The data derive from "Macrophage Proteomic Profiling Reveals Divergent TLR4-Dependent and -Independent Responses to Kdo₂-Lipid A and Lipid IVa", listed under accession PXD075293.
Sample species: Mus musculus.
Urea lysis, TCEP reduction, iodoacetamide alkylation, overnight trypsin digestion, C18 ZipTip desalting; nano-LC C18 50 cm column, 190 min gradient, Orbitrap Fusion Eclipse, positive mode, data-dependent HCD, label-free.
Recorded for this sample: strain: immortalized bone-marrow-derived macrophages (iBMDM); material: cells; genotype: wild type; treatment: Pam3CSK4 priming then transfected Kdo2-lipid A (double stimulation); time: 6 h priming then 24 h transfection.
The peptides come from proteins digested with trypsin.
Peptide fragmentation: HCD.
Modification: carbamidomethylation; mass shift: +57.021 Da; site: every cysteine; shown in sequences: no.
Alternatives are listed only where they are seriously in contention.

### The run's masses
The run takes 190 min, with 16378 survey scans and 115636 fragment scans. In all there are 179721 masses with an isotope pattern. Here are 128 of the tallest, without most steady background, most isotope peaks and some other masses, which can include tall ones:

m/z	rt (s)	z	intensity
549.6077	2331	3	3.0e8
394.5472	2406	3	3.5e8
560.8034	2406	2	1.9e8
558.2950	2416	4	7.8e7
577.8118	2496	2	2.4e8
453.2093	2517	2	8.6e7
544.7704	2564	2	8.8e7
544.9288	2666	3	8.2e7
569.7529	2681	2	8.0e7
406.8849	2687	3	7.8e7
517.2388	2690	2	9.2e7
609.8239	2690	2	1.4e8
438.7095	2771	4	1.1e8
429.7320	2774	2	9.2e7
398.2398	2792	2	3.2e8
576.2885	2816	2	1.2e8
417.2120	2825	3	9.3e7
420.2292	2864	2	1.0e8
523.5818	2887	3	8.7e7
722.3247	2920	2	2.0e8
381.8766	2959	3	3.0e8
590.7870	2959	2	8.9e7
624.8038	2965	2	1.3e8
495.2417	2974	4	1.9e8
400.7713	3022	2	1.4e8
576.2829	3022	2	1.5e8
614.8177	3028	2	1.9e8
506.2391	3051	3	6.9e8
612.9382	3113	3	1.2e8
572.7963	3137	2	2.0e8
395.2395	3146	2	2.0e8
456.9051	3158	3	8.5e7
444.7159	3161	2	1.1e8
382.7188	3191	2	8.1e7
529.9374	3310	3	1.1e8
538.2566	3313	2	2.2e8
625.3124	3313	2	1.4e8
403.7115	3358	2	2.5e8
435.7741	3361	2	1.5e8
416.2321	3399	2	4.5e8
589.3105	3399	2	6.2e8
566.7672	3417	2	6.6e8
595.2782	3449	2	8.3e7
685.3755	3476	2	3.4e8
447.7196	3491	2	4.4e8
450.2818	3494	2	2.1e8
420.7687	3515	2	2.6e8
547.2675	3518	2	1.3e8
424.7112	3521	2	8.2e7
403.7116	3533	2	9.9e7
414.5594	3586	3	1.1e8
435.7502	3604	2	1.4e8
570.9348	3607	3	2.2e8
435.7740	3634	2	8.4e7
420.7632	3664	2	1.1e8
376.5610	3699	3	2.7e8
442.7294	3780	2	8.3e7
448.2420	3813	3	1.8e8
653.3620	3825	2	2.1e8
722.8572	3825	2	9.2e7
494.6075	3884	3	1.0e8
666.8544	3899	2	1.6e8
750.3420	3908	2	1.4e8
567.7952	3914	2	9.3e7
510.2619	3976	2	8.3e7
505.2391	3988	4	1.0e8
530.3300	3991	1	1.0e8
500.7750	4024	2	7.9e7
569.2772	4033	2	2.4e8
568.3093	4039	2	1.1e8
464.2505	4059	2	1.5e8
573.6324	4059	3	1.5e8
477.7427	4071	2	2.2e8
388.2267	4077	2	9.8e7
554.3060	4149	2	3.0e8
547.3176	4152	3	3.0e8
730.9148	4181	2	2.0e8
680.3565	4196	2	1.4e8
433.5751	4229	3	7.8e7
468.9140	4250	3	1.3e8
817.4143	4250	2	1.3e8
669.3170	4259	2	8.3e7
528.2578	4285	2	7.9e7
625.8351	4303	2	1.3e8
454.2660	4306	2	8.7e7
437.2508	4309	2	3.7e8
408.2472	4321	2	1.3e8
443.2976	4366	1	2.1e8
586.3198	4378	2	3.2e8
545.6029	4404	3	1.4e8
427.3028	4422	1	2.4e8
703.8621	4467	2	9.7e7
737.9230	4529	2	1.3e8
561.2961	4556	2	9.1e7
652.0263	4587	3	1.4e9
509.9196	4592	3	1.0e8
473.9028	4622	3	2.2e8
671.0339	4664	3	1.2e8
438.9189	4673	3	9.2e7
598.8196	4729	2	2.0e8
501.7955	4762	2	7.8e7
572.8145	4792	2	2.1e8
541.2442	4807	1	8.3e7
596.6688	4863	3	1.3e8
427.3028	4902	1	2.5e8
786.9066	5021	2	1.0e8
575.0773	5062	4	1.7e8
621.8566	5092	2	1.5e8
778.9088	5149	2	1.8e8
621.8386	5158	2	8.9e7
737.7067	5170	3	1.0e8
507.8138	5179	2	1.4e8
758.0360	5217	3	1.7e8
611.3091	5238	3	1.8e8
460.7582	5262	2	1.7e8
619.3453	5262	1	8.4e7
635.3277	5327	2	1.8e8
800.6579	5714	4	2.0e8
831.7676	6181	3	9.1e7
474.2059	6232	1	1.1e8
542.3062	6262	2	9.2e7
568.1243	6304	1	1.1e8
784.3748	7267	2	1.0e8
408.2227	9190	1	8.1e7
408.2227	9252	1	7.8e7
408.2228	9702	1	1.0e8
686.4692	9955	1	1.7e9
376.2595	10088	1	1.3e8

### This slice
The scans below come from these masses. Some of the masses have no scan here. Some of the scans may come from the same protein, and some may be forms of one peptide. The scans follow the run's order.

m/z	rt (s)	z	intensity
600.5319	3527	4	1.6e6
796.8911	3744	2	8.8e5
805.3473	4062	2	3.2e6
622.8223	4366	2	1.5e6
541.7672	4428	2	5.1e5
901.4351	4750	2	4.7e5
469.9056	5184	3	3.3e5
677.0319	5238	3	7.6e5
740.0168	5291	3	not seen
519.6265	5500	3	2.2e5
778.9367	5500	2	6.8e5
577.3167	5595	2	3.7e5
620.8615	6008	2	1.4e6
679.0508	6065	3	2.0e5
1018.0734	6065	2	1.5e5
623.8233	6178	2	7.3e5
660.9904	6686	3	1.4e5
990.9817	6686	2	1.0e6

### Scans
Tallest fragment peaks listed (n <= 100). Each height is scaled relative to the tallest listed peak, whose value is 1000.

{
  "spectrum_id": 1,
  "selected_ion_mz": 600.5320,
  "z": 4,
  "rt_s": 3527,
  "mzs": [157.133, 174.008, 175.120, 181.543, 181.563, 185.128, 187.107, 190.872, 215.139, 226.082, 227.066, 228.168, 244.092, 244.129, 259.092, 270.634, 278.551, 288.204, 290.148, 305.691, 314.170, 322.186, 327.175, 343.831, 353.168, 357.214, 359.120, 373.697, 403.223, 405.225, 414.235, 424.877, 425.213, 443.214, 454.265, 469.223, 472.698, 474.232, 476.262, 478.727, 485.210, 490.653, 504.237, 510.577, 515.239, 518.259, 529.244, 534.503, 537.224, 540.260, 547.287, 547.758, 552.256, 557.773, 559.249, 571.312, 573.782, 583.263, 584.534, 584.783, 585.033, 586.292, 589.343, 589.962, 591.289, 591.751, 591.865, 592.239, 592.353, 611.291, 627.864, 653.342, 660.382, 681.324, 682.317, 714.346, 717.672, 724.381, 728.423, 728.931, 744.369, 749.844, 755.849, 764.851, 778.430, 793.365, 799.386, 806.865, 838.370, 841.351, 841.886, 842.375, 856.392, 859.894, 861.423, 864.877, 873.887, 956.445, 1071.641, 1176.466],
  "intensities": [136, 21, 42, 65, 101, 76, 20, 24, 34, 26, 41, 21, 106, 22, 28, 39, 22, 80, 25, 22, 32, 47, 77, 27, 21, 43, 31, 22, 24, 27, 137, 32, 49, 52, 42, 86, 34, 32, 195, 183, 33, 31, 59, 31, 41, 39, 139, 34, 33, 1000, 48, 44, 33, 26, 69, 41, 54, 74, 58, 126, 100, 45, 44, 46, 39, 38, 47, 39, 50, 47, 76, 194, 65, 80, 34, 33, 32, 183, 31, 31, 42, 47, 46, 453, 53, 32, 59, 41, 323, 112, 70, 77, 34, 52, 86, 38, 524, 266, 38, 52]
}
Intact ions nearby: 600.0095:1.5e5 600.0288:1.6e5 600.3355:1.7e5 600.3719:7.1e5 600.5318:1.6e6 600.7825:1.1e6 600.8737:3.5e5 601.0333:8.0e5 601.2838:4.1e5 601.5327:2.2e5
Suggested sequence: ALEEKPKDPECSSGM[+15.9949]AIAM[+15.9949]FR (prob. 0.99)
From: Interferon-induced protein with tetratricopeptide repeats 3 (Ifit3, Q64345)
Assignments:
| m/z | ion |
|---|---|
| 157.13 | a_2 |
| 175.12 | y_1 |
| 185.13 | b_2 |
| 244.13 | internal-KD |
| 259.09 | internal-EE |
| 270.63 | y_4 2+ |
| 314.17 | b_3 |
| 322.19 | y_2 |
| 327.18 | y_5 2+ |
| 405.23 | y_3-CH4SO |
| 443.21 | b_4 |
| 469.22 | y_3 |
| 476.26 | y_4-CH4SO |
| 540.26 | y_4 |
| 559.25 | b_15 3+ |
| 571.31 | b_5 |
| 584.53 | prec-CH4SO 4+ |
| 584.78 | prec-CH4SO 4+ isotope |
| 585.03 | prec-CH4SO 4+ 2nd isotope |
| 589.34 | y_5-CH4SO |
| 653.34 | y_5 |
| 660.38 | y_6-CH4SO |
| 724.38 | y_6 |
| 755.85 | b_14-H2O 2+ |
| 764.85 | b_14 2+ |
| 838.37 | b_15 2+ |
| 864.88 | b_16-H2O 2+ |
| 873.89 | b_16 2+ |

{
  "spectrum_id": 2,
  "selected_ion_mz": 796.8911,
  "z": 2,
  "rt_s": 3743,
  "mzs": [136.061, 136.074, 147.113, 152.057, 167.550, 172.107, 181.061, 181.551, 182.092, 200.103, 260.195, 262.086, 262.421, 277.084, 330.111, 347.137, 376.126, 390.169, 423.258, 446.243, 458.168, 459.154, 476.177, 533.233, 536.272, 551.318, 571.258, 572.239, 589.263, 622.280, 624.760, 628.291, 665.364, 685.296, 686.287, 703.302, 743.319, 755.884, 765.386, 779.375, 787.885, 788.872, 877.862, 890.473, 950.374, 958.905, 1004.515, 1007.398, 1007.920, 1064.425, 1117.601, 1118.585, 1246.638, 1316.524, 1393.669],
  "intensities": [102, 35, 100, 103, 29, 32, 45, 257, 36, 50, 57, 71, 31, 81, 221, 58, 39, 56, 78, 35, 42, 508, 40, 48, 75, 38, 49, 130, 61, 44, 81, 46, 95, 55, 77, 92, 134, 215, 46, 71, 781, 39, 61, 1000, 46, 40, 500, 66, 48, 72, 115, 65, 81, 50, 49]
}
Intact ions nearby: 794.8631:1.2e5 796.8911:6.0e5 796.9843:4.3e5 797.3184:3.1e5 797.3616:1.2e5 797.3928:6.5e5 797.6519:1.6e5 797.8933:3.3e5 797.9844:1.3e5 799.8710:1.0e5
Suggested sequence: QAM[+15.9949]ELNPQNQYLK (prob. 0.99)
From: Interferon-induced protein with tetratricopeptide repeats 3 (Ifit3, Q64345)
Assignments:
| m/z | ion |
|---|---|
| 136.07 | imm. Y |
| 147.11 | y_1 |
| 172.11 | a_2 |
| 182.09 | b_2-H2O |
| 200.10 | b_2 |
| 260.20 | y_2 |
| 277.08 | internal-M[+15.9949]E |
| 330.11 | b_3-NH3 |
| 347.14 | b_3 |
| 390.17 | internal-M[+15.9949]EL |
| 423.26 | y_3 |
| 458.17 | b_4-H2O |
| 459.15 | b_4-NH3 |
| 476.18 | b_4 |
| 551.32 | y_4 |
| 571.26 | b_5-H2O |
| 572.24 | b_5-NH3 |
| 589.26 | b_5 |
| 665.36 | y_5 |
| 685.30 | b_6-H2O |
| 686.29 | b_6-NH3 |
| 703.30 | b_6 |
| 787.89 | prec-H2O 2+ |
| 890.47 | y_7 |
| 1004.52 | y_8 |
| 1117.60 | y_9 |
| 1246.64 | y_10 |
| 1393.67 | y_11 |

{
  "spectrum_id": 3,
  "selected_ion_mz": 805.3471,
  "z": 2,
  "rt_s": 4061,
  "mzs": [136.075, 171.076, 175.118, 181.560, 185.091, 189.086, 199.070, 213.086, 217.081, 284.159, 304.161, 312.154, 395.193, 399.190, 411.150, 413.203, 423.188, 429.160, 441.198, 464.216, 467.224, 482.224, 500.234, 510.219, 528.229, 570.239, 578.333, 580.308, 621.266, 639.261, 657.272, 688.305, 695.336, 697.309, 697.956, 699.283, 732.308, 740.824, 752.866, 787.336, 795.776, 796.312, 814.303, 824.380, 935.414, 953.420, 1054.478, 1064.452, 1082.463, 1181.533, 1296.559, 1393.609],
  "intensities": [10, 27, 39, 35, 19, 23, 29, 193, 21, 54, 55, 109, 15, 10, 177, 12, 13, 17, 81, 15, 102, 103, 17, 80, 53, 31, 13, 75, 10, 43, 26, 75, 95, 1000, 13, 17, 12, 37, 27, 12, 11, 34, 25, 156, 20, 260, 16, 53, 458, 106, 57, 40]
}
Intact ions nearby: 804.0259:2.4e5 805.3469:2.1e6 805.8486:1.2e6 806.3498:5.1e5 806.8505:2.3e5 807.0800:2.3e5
Suggested sequence: ESPDVEEEDLYER (prob. 0.99)
From: Interferon-induced protein with tetratricopeptide repeats 3 (Ifit3, Q64345)
Assignments:
| m/z | ion |
|---|---|
| 136.08 | imm. Y |
| 175.12 | y_1 |
| 185.09 | internal-SP |
| 189.09 | a_2 |
| 199.07 | b_2-H2O |
| 213.09 | internal-PD |
| 217.08 | b_2 |
| 304.16 | y_2 |
| 312.15 | internal-PDV |
| 411.15 | b_4-H2O |
| 429.16 | b_4 |
| 441.20 | internal-PDVE |
| 467.22 | y_3 |
| 500.23 | a_5 |
| 510.22 | b_5-H2O |
| 528.23 | b_5 |
| 570.24 | internal-PDVEE |
| 580.31 | y_4 |
| 639.26 | b_6-H2O |
| 657.27 | b_6 |
| 688.31 | y_11-H2O 2+ |
| 695.34 | y_5 |
| 697.31 | y_11 2+ |
| 699.28 | internal-PDVEEE |
| 732.31 | y_12-NH3 2+ |
| 740.82 | y_12 2+ |
| 824.38 | y_6 |
| 935.41 | y_7-H2O |
| 953.42 | y_7 |
| 1064.45 | y_8-H2O |
| 1082.46 | y_8 |
| 1181.53 | y_9 |
| 1296.56 | y_10 |
| 1393.61 | y_11 |

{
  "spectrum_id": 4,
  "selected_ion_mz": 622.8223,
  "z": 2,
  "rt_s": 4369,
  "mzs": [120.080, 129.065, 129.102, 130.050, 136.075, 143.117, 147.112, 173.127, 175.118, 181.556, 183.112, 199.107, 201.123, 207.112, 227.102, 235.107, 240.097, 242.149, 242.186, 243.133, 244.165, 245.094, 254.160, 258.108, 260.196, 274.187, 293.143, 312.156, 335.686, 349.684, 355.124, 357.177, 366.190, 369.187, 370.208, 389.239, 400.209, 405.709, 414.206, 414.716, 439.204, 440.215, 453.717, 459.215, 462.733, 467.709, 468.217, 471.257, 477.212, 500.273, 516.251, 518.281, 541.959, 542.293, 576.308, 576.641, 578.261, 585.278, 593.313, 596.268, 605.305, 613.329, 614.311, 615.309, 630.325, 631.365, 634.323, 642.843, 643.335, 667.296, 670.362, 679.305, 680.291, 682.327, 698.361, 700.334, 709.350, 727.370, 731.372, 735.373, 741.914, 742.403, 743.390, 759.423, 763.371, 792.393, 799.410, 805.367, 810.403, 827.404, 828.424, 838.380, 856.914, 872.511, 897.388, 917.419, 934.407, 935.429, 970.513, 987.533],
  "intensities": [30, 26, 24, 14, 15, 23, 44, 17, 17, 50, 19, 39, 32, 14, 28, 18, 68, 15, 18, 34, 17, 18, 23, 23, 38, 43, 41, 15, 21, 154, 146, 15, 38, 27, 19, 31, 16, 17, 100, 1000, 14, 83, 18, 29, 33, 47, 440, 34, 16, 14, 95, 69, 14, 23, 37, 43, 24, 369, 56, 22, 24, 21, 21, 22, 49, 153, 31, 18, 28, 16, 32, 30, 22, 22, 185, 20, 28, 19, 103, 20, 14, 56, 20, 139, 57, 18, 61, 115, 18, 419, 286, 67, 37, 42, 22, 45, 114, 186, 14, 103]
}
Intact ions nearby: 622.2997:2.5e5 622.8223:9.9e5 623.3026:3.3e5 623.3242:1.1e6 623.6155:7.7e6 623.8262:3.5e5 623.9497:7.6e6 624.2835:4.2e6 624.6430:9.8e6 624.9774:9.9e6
Suggested sequence: EQDLQLEELK (prob. 0.99)
From: General vesicular transport factor p115 (Uso1, Q9Z1Z0)
Assignments:
| m/z | ion |
|---|---|
| 129.10 | y_1-H2O |
| 147.11 | y_1 |
| 240.10 | b_2-H2O |
| 242.19 | y_2-H2O |
| 258.11 | b_2 |
| 260.20 | y_2 |
| 355.12 | b_3-H2O |
| 357.18 | internal-QDL |
| 389.24 | y_3 |
| 500.27 | y_4-H2O |
| 518.28 | y_4 |
| 596.27 | b_5-H2O |
| 614.31 | prec-NH3 2+ |
| 631.37 | y_5 |
| 709.35 | b_6-H2O |
| 742.40 | y_6-NH3 |
| 759.42 | y_6 |
| 872.51 | y_7 |
| 970.51 | y_8-NH3 |
| 987.53 | y_8 |

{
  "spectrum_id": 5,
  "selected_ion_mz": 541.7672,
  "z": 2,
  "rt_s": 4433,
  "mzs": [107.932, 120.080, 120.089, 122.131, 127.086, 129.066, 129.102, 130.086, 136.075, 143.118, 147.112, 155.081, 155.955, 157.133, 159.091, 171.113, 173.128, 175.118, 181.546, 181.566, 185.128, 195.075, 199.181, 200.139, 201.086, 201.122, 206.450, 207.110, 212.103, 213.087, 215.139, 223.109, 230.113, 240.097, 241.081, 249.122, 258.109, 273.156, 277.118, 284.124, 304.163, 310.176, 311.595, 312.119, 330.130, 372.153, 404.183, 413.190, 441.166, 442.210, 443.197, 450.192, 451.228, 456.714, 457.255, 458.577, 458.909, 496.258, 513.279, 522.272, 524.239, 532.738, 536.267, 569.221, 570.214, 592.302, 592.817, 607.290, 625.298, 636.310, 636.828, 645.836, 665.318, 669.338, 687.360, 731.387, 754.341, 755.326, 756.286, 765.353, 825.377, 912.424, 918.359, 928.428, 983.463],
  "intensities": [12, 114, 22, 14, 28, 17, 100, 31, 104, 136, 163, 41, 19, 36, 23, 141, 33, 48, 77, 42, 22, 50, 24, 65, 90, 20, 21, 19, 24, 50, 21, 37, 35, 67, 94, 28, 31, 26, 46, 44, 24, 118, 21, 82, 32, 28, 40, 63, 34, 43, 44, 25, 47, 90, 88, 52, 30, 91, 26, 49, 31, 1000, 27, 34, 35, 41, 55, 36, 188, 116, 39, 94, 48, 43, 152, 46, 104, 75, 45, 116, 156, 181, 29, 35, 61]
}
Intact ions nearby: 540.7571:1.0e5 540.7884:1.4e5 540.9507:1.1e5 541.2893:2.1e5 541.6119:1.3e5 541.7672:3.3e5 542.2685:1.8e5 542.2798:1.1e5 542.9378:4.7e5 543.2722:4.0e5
Suggested sequence: VAFENAFER (prob. 0.99)
From: General vesicular transport factor p115 (Uso1, Q9Z1Z0)
Assignments:
| m/z | ion |
|---|---|
| 120.08 | imm. F |
| 143.12 | a_2 |
| 171.11 | b_2 |
| 175.12 | y_1 |
| 304.16 | y_2 |
| 451.23 | y_3 |
| 456.71 | y_7 2+ |
| 522.27 | y_4 |
| 636.31 | y_5 |
| 765.35 | y_6 |
| 912.42 | y_7 |
| 983.46 | y_8 |

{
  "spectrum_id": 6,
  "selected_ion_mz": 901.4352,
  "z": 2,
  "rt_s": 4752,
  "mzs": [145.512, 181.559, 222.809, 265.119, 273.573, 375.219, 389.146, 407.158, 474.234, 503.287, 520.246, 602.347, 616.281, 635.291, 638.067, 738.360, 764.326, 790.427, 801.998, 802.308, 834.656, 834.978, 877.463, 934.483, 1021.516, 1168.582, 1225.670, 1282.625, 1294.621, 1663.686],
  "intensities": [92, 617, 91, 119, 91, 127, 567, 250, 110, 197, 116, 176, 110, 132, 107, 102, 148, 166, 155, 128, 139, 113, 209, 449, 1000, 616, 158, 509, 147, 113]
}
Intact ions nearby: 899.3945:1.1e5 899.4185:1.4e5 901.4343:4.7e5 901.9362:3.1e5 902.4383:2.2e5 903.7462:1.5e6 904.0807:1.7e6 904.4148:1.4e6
Suggested sequence: EYNLNFSGSSTVQEVK (prob. 0.99)
From: FAS-associated factor 1 (Faf1, P54731)
Assignments:
| m/z | ion |
|---|---|
| 265.12 | a_2 |
| 375.22 | y_3 |
| 389.15 | b_3-H2O |
| 407.16 | b_3 |
| 503.29 | y_4 |
| 520.25 | b_4 |
| 602.35 | y_5 |
| 616.28 | b_5-H2O |
| 764.33 | b_6-NH3 |
| 790.43 | y_7 |
| 877.46 | y_8 |
| 934.48 | y_9 |
| 1021.52 | y_10 |
| 1168.58 | y_11 |
| 1282.63 | y_12 |

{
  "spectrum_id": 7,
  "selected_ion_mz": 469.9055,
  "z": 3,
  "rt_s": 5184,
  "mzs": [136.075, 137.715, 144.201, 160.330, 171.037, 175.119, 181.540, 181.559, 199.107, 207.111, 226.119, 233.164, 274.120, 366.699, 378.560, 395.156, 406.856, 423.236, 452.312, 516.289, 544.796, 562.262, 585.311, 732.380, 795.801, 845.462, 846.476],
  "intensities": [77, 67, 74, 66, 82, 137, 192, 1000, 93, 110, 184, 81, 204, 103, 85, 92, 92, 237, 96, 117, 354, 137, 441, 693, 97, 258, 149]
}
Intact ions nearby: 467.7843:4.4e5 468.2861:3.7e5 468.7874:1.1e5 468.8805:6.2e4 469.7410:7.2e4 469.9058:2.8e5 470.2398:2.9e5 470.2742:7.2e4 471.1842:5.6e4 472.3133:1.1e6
Suggested sequence: DGFGSVLFSSHVR (prob. 0.99)
From: Unconventional myosin-Ig (Myo1g, Q5SUA5)
Assignments:
| m/z | ion |
|---|---|
| 175.12 | y_1 |
| 423.24 | y_7 2+ |
| 516.29 | y_9 2+ |
| 544.80 | y_10 2+ |
| 585.31 | y_5 |
| 732.38 | y_6 |
| 845.46 | y_7 |

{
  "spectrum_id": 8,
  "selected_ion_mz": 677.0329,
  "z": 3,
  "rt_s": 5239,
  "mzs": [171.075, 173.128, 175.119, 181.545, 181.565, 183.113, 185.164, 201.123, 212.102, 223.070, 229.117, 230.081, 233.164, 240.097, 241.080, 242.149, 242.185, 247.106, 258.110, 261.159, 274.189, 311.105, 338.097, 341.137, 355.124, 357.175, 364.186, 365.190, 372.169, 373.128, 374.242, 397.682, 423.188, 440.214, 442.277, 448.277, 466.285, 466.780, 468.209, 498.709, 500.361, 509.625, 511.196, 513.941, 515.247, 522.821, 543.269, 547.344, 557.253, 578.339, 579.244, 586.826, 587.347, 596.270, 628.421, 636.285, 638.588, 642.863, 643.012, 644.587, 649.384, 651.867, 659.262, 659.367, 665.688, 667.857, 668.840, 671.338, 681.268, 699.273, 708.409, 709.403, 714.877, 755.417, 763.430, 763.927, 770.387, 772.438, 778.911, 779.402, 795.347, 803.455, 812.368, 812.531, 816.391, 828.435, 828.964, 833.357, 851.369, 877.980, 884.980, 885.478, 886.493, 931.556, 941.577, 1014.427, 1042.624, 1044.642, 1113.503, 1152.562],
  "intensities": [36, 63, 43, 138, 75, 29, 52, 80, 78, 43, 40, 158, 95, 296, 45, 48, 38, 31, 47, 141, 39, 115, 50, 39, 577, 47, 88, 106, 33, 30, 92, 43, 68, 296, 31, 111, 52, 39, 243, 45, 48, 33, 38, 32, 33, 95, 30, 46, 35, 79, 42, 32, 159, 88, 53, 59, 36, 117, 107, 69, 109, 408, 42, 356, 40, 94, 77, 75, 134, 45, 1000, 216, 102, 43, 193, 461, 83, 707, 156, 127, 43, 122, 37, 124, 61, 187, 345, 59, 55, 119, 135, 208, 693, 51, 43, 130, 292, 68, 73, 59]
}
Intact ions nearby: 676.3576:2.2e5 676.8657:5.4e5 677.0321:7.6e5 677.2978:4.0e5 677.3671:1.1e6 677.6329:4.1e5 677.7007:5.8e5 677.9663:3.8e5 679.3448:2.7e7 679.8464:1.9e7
Compared with scan 4, this peptide measures about 784.45 Da heavier. Recurring here: that scan's b_2. Moved by the same mass: that scan's y_1 to 931.56 (y_8 here), y_2 to 1044.64 (y_9 here).
Suggested sequence: EQDLQLEELKQQVSTLK (prob. 0.99)
From: General vesicular transport factor p115 (Uso1, Q9Z1Z0)
Assignments:
| m/z | ion |
|---|---|
| 201.12 | internal-DL-CO |
| 229.12 | internal-DL |
| 240.10 | b_2-H2O |
| 241.08 | b_2-NH3 |
| 242.15 | internal-LQ |
| 242.19 | y_2-H2O |
| 258.11 | b_2 |
| 355.12 | b_3-H2O |
| 357.18 | internal-QDL |
| 448.28 | y_4 |
| 466.29 | y_8 2+ |
| 468.21 | b_4-H2O |
| 522.82 | y_9 2+ |
| 547.34 | y_5 |
| 578.34 | y_10-H2O 2+ |
| 587.35 | y_10 2+ |
| 596.27 | b_5-H2O |
| 642.86 | y_11-H2O 2+ |
| 651.87 | y_11 2+ |
| 668.84 | b_11-H2O 2+ |
| 708.41 | y_12 2+ |
| 763.43 | y_13-H2O 2+ |
| 763.93 | y_13-NH3 2+ |
| 772.44 | y_13 2+ |
| 803.46 | y_7 |
| 877.98 | y_15-NH3 2+ |
| 886.49 | y_15 2+ |
| 931.56 | y_8 |
| 1044.64 | y_9 |

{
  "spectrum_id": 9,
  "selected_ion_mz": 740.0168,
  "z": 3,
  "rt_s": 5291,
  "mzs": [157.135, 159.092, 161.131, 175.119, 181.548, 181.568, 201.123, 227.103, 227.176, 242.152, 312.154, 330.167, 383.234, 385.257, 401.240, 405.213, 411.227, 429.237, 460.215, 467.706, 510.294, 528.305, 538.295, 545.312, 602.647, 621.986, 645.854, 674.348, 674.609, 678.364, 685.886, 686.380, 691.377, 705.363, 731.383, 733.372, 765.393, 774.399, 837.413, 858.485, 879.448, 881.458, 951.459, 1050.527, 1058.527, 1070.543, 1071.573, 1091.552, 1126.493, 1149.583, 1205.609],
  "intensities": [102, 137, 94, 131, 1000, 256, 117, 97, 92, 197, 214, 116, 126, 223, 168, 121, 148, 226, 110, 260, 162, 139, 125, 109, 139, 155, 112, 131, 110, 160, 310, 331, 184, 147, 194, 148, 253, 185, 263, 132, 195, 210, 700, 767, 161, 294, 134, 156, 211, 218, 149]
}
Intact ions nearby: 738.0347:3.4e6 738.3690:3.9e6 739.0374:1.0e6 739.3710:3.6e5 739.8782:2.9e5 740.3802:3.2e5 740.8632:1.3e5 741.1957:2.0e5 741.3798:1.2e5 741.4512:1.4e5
Suggested sequence: not identified
Several fragments fit a peptide of similar m/z: ESLVVNYEDLAAR, 2+, precursor 739.88. Ions: y_1 175.12, b_3 330.17, b_4 429.24, b_5 528.31, y_6 674.35, y_7 837.41, y_8 951.46, y_9 1050.53, y_10 1149.58

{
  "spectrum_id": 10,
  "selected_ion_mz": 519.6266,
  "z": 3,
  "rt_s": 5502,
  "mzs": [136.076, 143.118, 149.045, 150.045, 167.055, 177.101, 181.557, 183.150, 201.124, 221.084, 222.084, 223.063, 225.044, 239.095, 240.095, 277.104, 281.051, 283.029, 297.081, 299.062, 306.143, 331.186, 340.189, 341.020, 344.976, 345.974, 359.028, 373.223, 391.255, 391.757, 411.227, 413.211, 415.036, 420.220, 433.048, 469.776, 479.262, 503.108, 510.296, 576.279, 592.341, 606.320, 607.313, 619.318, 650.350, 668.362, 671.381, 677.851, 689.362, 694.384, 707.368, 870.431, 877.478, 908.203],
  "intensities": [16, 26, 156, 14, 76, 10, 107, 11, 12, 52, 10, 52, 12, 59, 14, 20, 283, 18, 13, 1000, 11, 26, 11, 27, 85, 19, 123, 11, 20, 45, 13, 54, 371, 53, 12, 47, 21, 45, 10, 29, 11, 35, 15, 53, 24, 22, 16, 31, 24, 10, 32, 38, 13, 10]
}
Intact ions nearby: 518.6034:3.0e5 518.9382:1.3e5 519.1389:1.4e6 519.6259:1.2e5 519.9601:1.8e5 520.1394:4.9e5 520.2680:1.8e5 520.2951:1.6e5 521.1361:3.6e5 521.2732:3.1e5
Suggested sequence: AVPLEAVTGLSVTSGR (prob. 0.90)
From: Unconventional myosin-Ig (Myo1g, Q5SUA5)
Assignments:
| m/z | ion |
|---|---|
| 143.12 | a_2 |
| 420.22 | y_4 |
| 510.30 | b_5 |
| 606.32 | y_6 |
| 877.48 | y_9 |

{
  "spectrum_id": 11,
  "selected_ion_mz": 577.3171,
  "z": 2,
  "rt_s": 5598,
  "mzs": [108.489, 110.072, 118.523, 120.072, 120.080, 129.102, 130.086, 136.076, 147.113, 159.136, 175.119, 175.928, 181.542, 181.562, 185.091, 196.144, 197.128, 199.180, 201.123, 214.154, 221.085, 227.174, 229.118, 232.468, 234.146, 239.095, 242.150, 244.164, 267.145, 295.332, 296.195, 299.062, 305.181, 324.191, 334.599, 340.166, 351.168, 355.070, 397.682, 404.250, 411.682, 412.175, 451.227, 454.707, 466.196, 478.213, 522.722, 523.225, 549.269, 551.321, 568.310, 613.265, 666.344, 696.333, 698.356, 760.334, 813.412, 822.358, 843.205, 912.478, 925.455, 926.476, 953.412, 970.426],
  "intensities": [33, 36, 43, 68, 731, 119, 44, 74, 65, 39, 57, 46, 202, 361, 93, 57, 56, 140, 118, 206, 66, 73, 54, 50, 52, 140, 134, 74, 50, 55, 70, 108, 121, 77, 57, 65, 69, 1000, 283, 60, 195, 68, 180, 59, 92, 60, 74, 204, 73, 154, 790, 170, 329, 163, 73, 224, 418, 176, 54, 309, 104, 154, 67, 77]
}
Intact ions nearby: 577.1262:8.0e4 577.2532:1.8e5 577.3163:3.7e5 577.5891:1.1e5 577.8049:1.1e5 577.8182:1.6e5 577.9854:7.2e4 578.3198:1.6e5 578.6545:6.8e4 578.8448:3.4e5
Suggested sequence: QIVFDFVASK (prob. 0.99)
From: FAS-associated factor 1 (Faf1, P54731)
Assignments:
| m/z | ion |
|---|---|
| 120.08 | imm. F |
| 129.10 | y_1-H2O |
| 130.09 | y_1-NH3 |
| 147.11 | y_1 |
| 214.15 | a_2 |
| 234.15 | y_2 |
| 242.15 | b_2 |
| 305.18 | y_3 |
| 324.19 | b_3-NH3 |
| 404.25 | y_4 |
| 551.32 | y_5 |
| 568.31 | prec-H2O 2+ |
| 666.34 | y_6 |
| 813.41 | y_7 |
| 912.48 | y_8 |

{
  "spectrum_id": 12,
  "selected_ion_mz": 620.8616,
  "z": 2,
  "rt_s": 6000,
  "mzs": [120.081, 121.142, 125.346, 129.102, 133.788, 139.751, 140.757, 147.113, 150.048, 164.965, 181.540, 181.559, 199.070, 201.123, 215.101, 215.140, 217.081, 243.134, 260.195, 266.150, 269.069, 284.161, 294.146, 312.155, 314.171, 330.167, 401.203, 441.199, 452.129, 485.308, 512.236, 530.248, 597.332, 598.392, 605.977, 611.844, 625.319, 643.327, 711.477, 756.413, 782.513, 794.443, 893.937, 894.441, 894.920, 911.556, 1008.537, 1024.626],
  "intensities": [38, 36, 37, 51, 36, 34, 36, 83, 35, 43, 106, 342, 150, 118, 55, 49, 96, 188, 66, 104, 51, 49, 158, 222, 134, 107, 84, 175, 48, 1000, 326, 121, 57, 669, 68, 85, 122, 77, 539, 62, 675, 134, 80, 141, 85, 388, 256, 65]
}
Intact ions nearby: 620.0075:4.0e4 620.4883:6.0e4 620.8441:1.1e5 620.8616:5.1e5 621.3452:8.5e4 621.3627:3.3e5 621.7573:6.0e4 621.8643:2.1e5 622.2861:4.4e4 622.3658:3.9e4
Suggested sequence: ESLEAILPQLK (prob. 0.99)
From: Interferon-induced protein with tetratricopeptide repeats 3 (Ifit3, Q64345)
Assignments:
| m/z | ion |
|---|---|
| 129.10 | y_1-H2O |
| 147.11 | y_1 |
| 199.07 | b_2-H2O |
| 201.12 | internal-SL |
| 215.14 | internal-LE-CO |
| 217.08 | b_2 |
| 243.13 | internal-LE |
| 260.20 | y_2 |
| 312.16 | b_3-H2O |
| 314.17 | internal-LEA |
| 330.17 | b_3 |
| 401.20 | internal-SLEA |
| 441.20 | b_4-H2O |
| 485.31 | y_4 |
| 512.24 | b_5-H2O |
| 530.25 | b_5 |
| 598.39 | y_5 |
| 625.32 | b_6-H2O |
| 643.33 | b_6 |
| 711.48 | y_6 |
| 756.41 | b_7 |
| 782.51 | y_7 |
| 911.56 | y_8 |
| 1024.63 | y_9 |

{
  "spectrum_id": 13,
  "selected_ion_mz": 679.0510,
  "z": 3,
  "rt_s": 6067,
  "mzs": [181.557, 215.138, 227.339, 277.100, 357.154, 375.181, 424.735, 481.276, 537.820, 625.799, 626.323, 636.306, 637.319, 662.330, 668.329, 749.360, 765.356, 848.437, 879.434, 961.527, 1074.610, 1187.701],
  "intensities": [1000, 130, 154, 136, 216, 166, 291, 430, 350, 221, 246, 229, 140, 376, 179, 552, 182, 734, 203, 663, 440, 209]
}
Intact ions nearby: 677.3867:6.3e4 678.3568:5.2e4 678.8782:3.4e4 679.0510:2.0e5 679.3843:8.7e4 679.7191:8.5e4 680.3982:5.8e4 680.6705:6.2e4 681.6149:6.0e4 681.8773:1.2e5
Suggested sequence: QLGPPVQQIILVSPM[+15.9949]GVSR (prob. 0.90)
From: General vesicular transport factor p115 (Uso1, Q9Z1Z0)
Assignments:
| m/z | ion |
|---|---|
| 375.18 | y_7 2+ |
| 662.33 | y_6 |
| 749.36 | y_7 |
| 848.44 | y_8 |
| 961.53 | b_9 |
| 1074.61 | b_10 |
| 1187.70 | b_11 |

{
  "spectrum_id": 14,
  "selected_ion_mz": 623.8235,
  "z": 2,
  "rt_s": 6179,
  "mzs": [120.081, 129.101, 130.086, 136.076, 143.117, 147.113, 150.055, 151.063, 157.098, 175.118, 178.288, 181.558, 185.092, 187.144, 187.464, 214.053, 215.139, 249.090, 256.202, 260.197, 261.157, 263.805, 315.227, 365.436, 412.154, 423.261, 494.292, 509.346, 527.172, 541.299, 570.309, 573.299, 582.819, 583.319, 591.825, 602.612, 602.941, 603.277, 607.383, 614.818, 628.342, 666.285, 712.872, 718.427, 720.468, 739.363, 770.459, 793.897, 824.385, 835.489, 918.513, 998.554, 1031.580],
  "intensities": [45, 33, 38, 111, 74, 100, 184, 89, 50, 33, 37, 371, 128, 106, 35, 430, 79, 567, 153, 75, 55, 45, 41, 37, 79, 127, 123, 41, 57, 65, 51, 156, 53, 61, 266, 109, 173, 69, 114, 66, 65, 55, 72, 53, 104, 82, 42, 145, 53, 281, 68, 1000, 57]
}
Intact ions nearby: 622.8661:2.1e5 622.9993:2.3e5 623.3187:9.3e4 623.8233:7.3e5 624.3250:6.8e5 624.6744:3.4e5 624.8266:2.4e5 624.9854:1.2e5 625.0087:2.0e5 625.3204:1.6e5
Suggested sequence: TM[+15.9949]YDLLAYIK (prob. 0.99)
From: Interferon-induced protein with tetratricopeptide repeats 3 (Ifit3, Q64345)
Assignments:
| m/z | ion |
|---|---|
| 129.10 | y_1-H2O |
| 130.09 | y_1-NH3 |
| 136.08 | imm. Y |
| 147.11 | y_1 |
| 185.09 | b_2-CH4SO |
| 249.09 | b_2 |
| 260.20 | y_2 |
| 412.15 | b_3 |
| 423.26 | y_3 |
| 494.29 | y_4 |
| 541.30 | y_9-CH4SO 2+ |
| 573.30 | y_9 2+ |
| 591.83 | prec-CH4SO 2+ |
| 607.38 | y_5 |
| 614.82 | prec-H2O 2+ |
| 720.47 | y_6 |
| 824.39 | b_7 |
| 835.49 | y_7 |
| 998.55 | y_8 |

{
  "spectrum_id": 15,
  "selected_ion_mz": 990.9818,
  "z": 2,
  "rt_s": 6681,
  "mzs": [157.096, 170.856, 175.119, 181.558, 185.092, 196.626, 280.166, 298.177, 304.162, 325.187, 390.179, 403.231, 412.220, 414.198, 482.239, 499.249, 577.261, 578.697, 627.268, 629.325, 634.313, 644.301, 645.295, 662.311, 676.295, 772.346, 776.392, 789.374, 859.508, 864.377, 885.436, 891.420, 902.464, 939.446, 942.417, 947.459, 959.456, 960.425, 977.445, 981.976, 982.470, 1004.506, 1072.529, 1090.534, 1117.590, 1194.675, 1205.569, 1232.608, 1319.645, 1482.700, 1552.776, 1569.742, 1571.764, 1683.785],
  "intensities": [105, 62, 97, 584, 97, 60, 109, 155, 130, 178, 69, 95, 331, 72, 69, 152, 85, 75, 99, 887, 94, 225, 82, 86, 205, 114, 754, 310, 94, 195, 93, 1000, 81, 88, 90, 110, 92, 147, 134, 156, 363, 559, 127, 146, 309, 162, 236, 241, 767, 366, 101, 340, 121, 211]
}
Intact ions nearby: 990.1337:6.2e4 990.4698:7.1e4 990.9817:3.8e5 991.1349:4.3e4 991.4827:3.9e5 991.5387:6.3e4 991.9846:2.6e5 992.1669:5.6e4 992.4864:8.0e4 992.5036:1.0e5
Suggested sequence: SPLNSYSDLIDFPEVER (prob. 0.99)
From: Interferon-induced protein with tetratricopeptide repeats 3 (Ifit3, Q64345)
Assignments:
| m/z | ion |
|---|---|
| 157.10 | a_2 |
| 175.12 | y_1 |
| 185.09 | b_2 |
| 280.17 | b_3-H2O |
| 298.18 | b_3 |
| 304.16 | y_2 |
| 325.19 | internal-PLN |
| 403.23 | y_3 |
| 412.22 | b_4 |
| 499.25 | b_5 |
| 629.33 | y_5 |
| 644.30 | b_6-H2O |
| 645.30 | b_6-NH3 |
| 662.31 | b_6 |
| 776.39 | y_6 |
| 864.38 | b_8 |
| 891.42 | y_7 |
| 947.46 | y_16 2+ |
| 959.46 | b_9-H2O |
| 960.43 | b_9-NH3 |
| 977.45 | b_9 |
| 981.98 | prec-H2O 2+ |
| 982.47 | prec-NH3 2+ |
| 1004.51 | y_8 |
| 1072.53 | b_10-H2O |
| 1090.53 | b_10 |
| 1117.59 | y_9 |
| 1205.57 | b_11 |
| 1232.61 | y_10 |
| 1319.65 | y_11 |
| 1482.70 | y_12 |
| 1569.74 | y_13 |
| 1683.79 | y_14 |

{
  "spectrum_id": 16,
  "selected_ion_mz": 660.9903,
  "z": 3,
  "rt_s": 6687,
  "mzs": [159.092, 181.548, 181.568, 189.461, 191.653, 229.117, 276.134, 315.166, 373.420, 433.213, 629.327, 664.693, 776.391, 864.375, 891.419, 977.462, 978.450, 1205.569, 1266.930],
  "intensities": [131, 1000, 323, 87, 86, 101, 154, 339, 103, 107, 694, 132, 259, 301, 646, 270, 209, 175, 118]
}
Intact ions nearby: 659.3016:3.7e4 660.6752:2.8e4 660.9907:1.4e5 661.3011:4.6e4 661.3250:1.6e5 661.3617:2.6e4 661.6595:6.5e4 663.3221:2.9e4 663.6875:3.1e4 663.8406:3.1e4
The same neutral mass as scan 15, in a different charge state and at about the same time. Shared peaks include scan 15's b_8, b_9, b_11, y_5, y_6 and y_7.
Suggested sequence: SPLNSYSDLIDFPEVER (prob. 0.90)
From: Interferon-induced protein with tetratricopeptide repeats 3 (Ifit3, Q64345)
Assignments:
| m/z | ion |
|---|---|
| 229.12 | internal-DL |
| 315.17 | y_5 2+ |
| 629.33 | y_5 |
| 776.39 | y_6 |
| 864.38 | b_8 |
| 891.42 | y_7 |
| 977.46 | b_9 |
| 1205.57 | b_11 |

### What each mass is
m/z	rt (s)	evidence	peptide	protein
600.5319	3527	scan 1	ALEEKPKDPECSSGM[+15.9949]AIAM[+15.9949]FR	Ifit3
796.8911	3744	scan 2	QAM[+15.9949]ELNPQNQYLK	Ifit3
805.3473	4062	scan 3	ESPDVEEEDLYER	Ifit3
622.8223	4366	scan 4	EQDLQLEELK	Uso1
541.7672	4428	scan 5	VAFENAFER	Uso1
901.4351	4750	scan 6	EYNLNFSGSSTVQEVK	Faf1
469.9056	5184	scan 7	DGFGSVLFSSHVR	Myo1g
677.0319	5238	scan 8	EQDLQLEELKQQVSTLK	Uso1
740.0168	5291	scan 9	unlabelled	-
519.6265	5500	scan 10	AVPLEAVTGLSVTSGR	Myo1g
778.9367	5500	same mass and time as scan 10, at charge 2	AVPLEAVTGLSVTSGR	Myo1g
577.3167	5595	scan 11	QIVFDFVASK	Faf1
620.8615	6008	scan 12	ESLEAILPQLK	Ifit3
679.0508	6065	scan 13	QLGPPVQQIILVSPM[+15.9949]GVSR	Uso1
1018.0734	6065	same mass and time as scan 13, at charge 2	QLGPPVQQIILVSPM[+15.9949]GVSR	Uso1
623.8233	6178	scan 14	TM[+15.9949]YDLLAYIK	Ifit3
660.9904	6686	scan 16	SPLNSYSDLIDFPEVER	Ifit3
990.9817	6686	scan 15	SPLNSYSDLIDFPEVER	Ifit3

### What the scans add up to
- Scans 1, 2, 3, 12, 14, 15 and 16: 6 peptides of Interferon-induced protein with tetratricopeptide repeats 3 (Ifit3, Q64345). These scans cover residues 7-17, 52-61, 162-182, 198-210, 327-343 and 352-364 of its 403 residues.
- Scans 4, 5, 8 and 13: 4 peptides of General vesicular transport factor p115 (Uso1, Q9Z1Z0). These scans cover residues 152-170, 204-212 and 661-677 of its 959 residues.
- Scans 6 and 11: 2 peptides of FAS-associated factor 1 (Faf1, P54731). These scans cover residues 205-220 and 596-605 of its 649 residues.
- Scans 7 and 10: 2 peptides of Unconventional myosin-Ig (Myo1g, Q5SUA5). These scans cover residues 870-882 and 916-931 of its 1024 residues.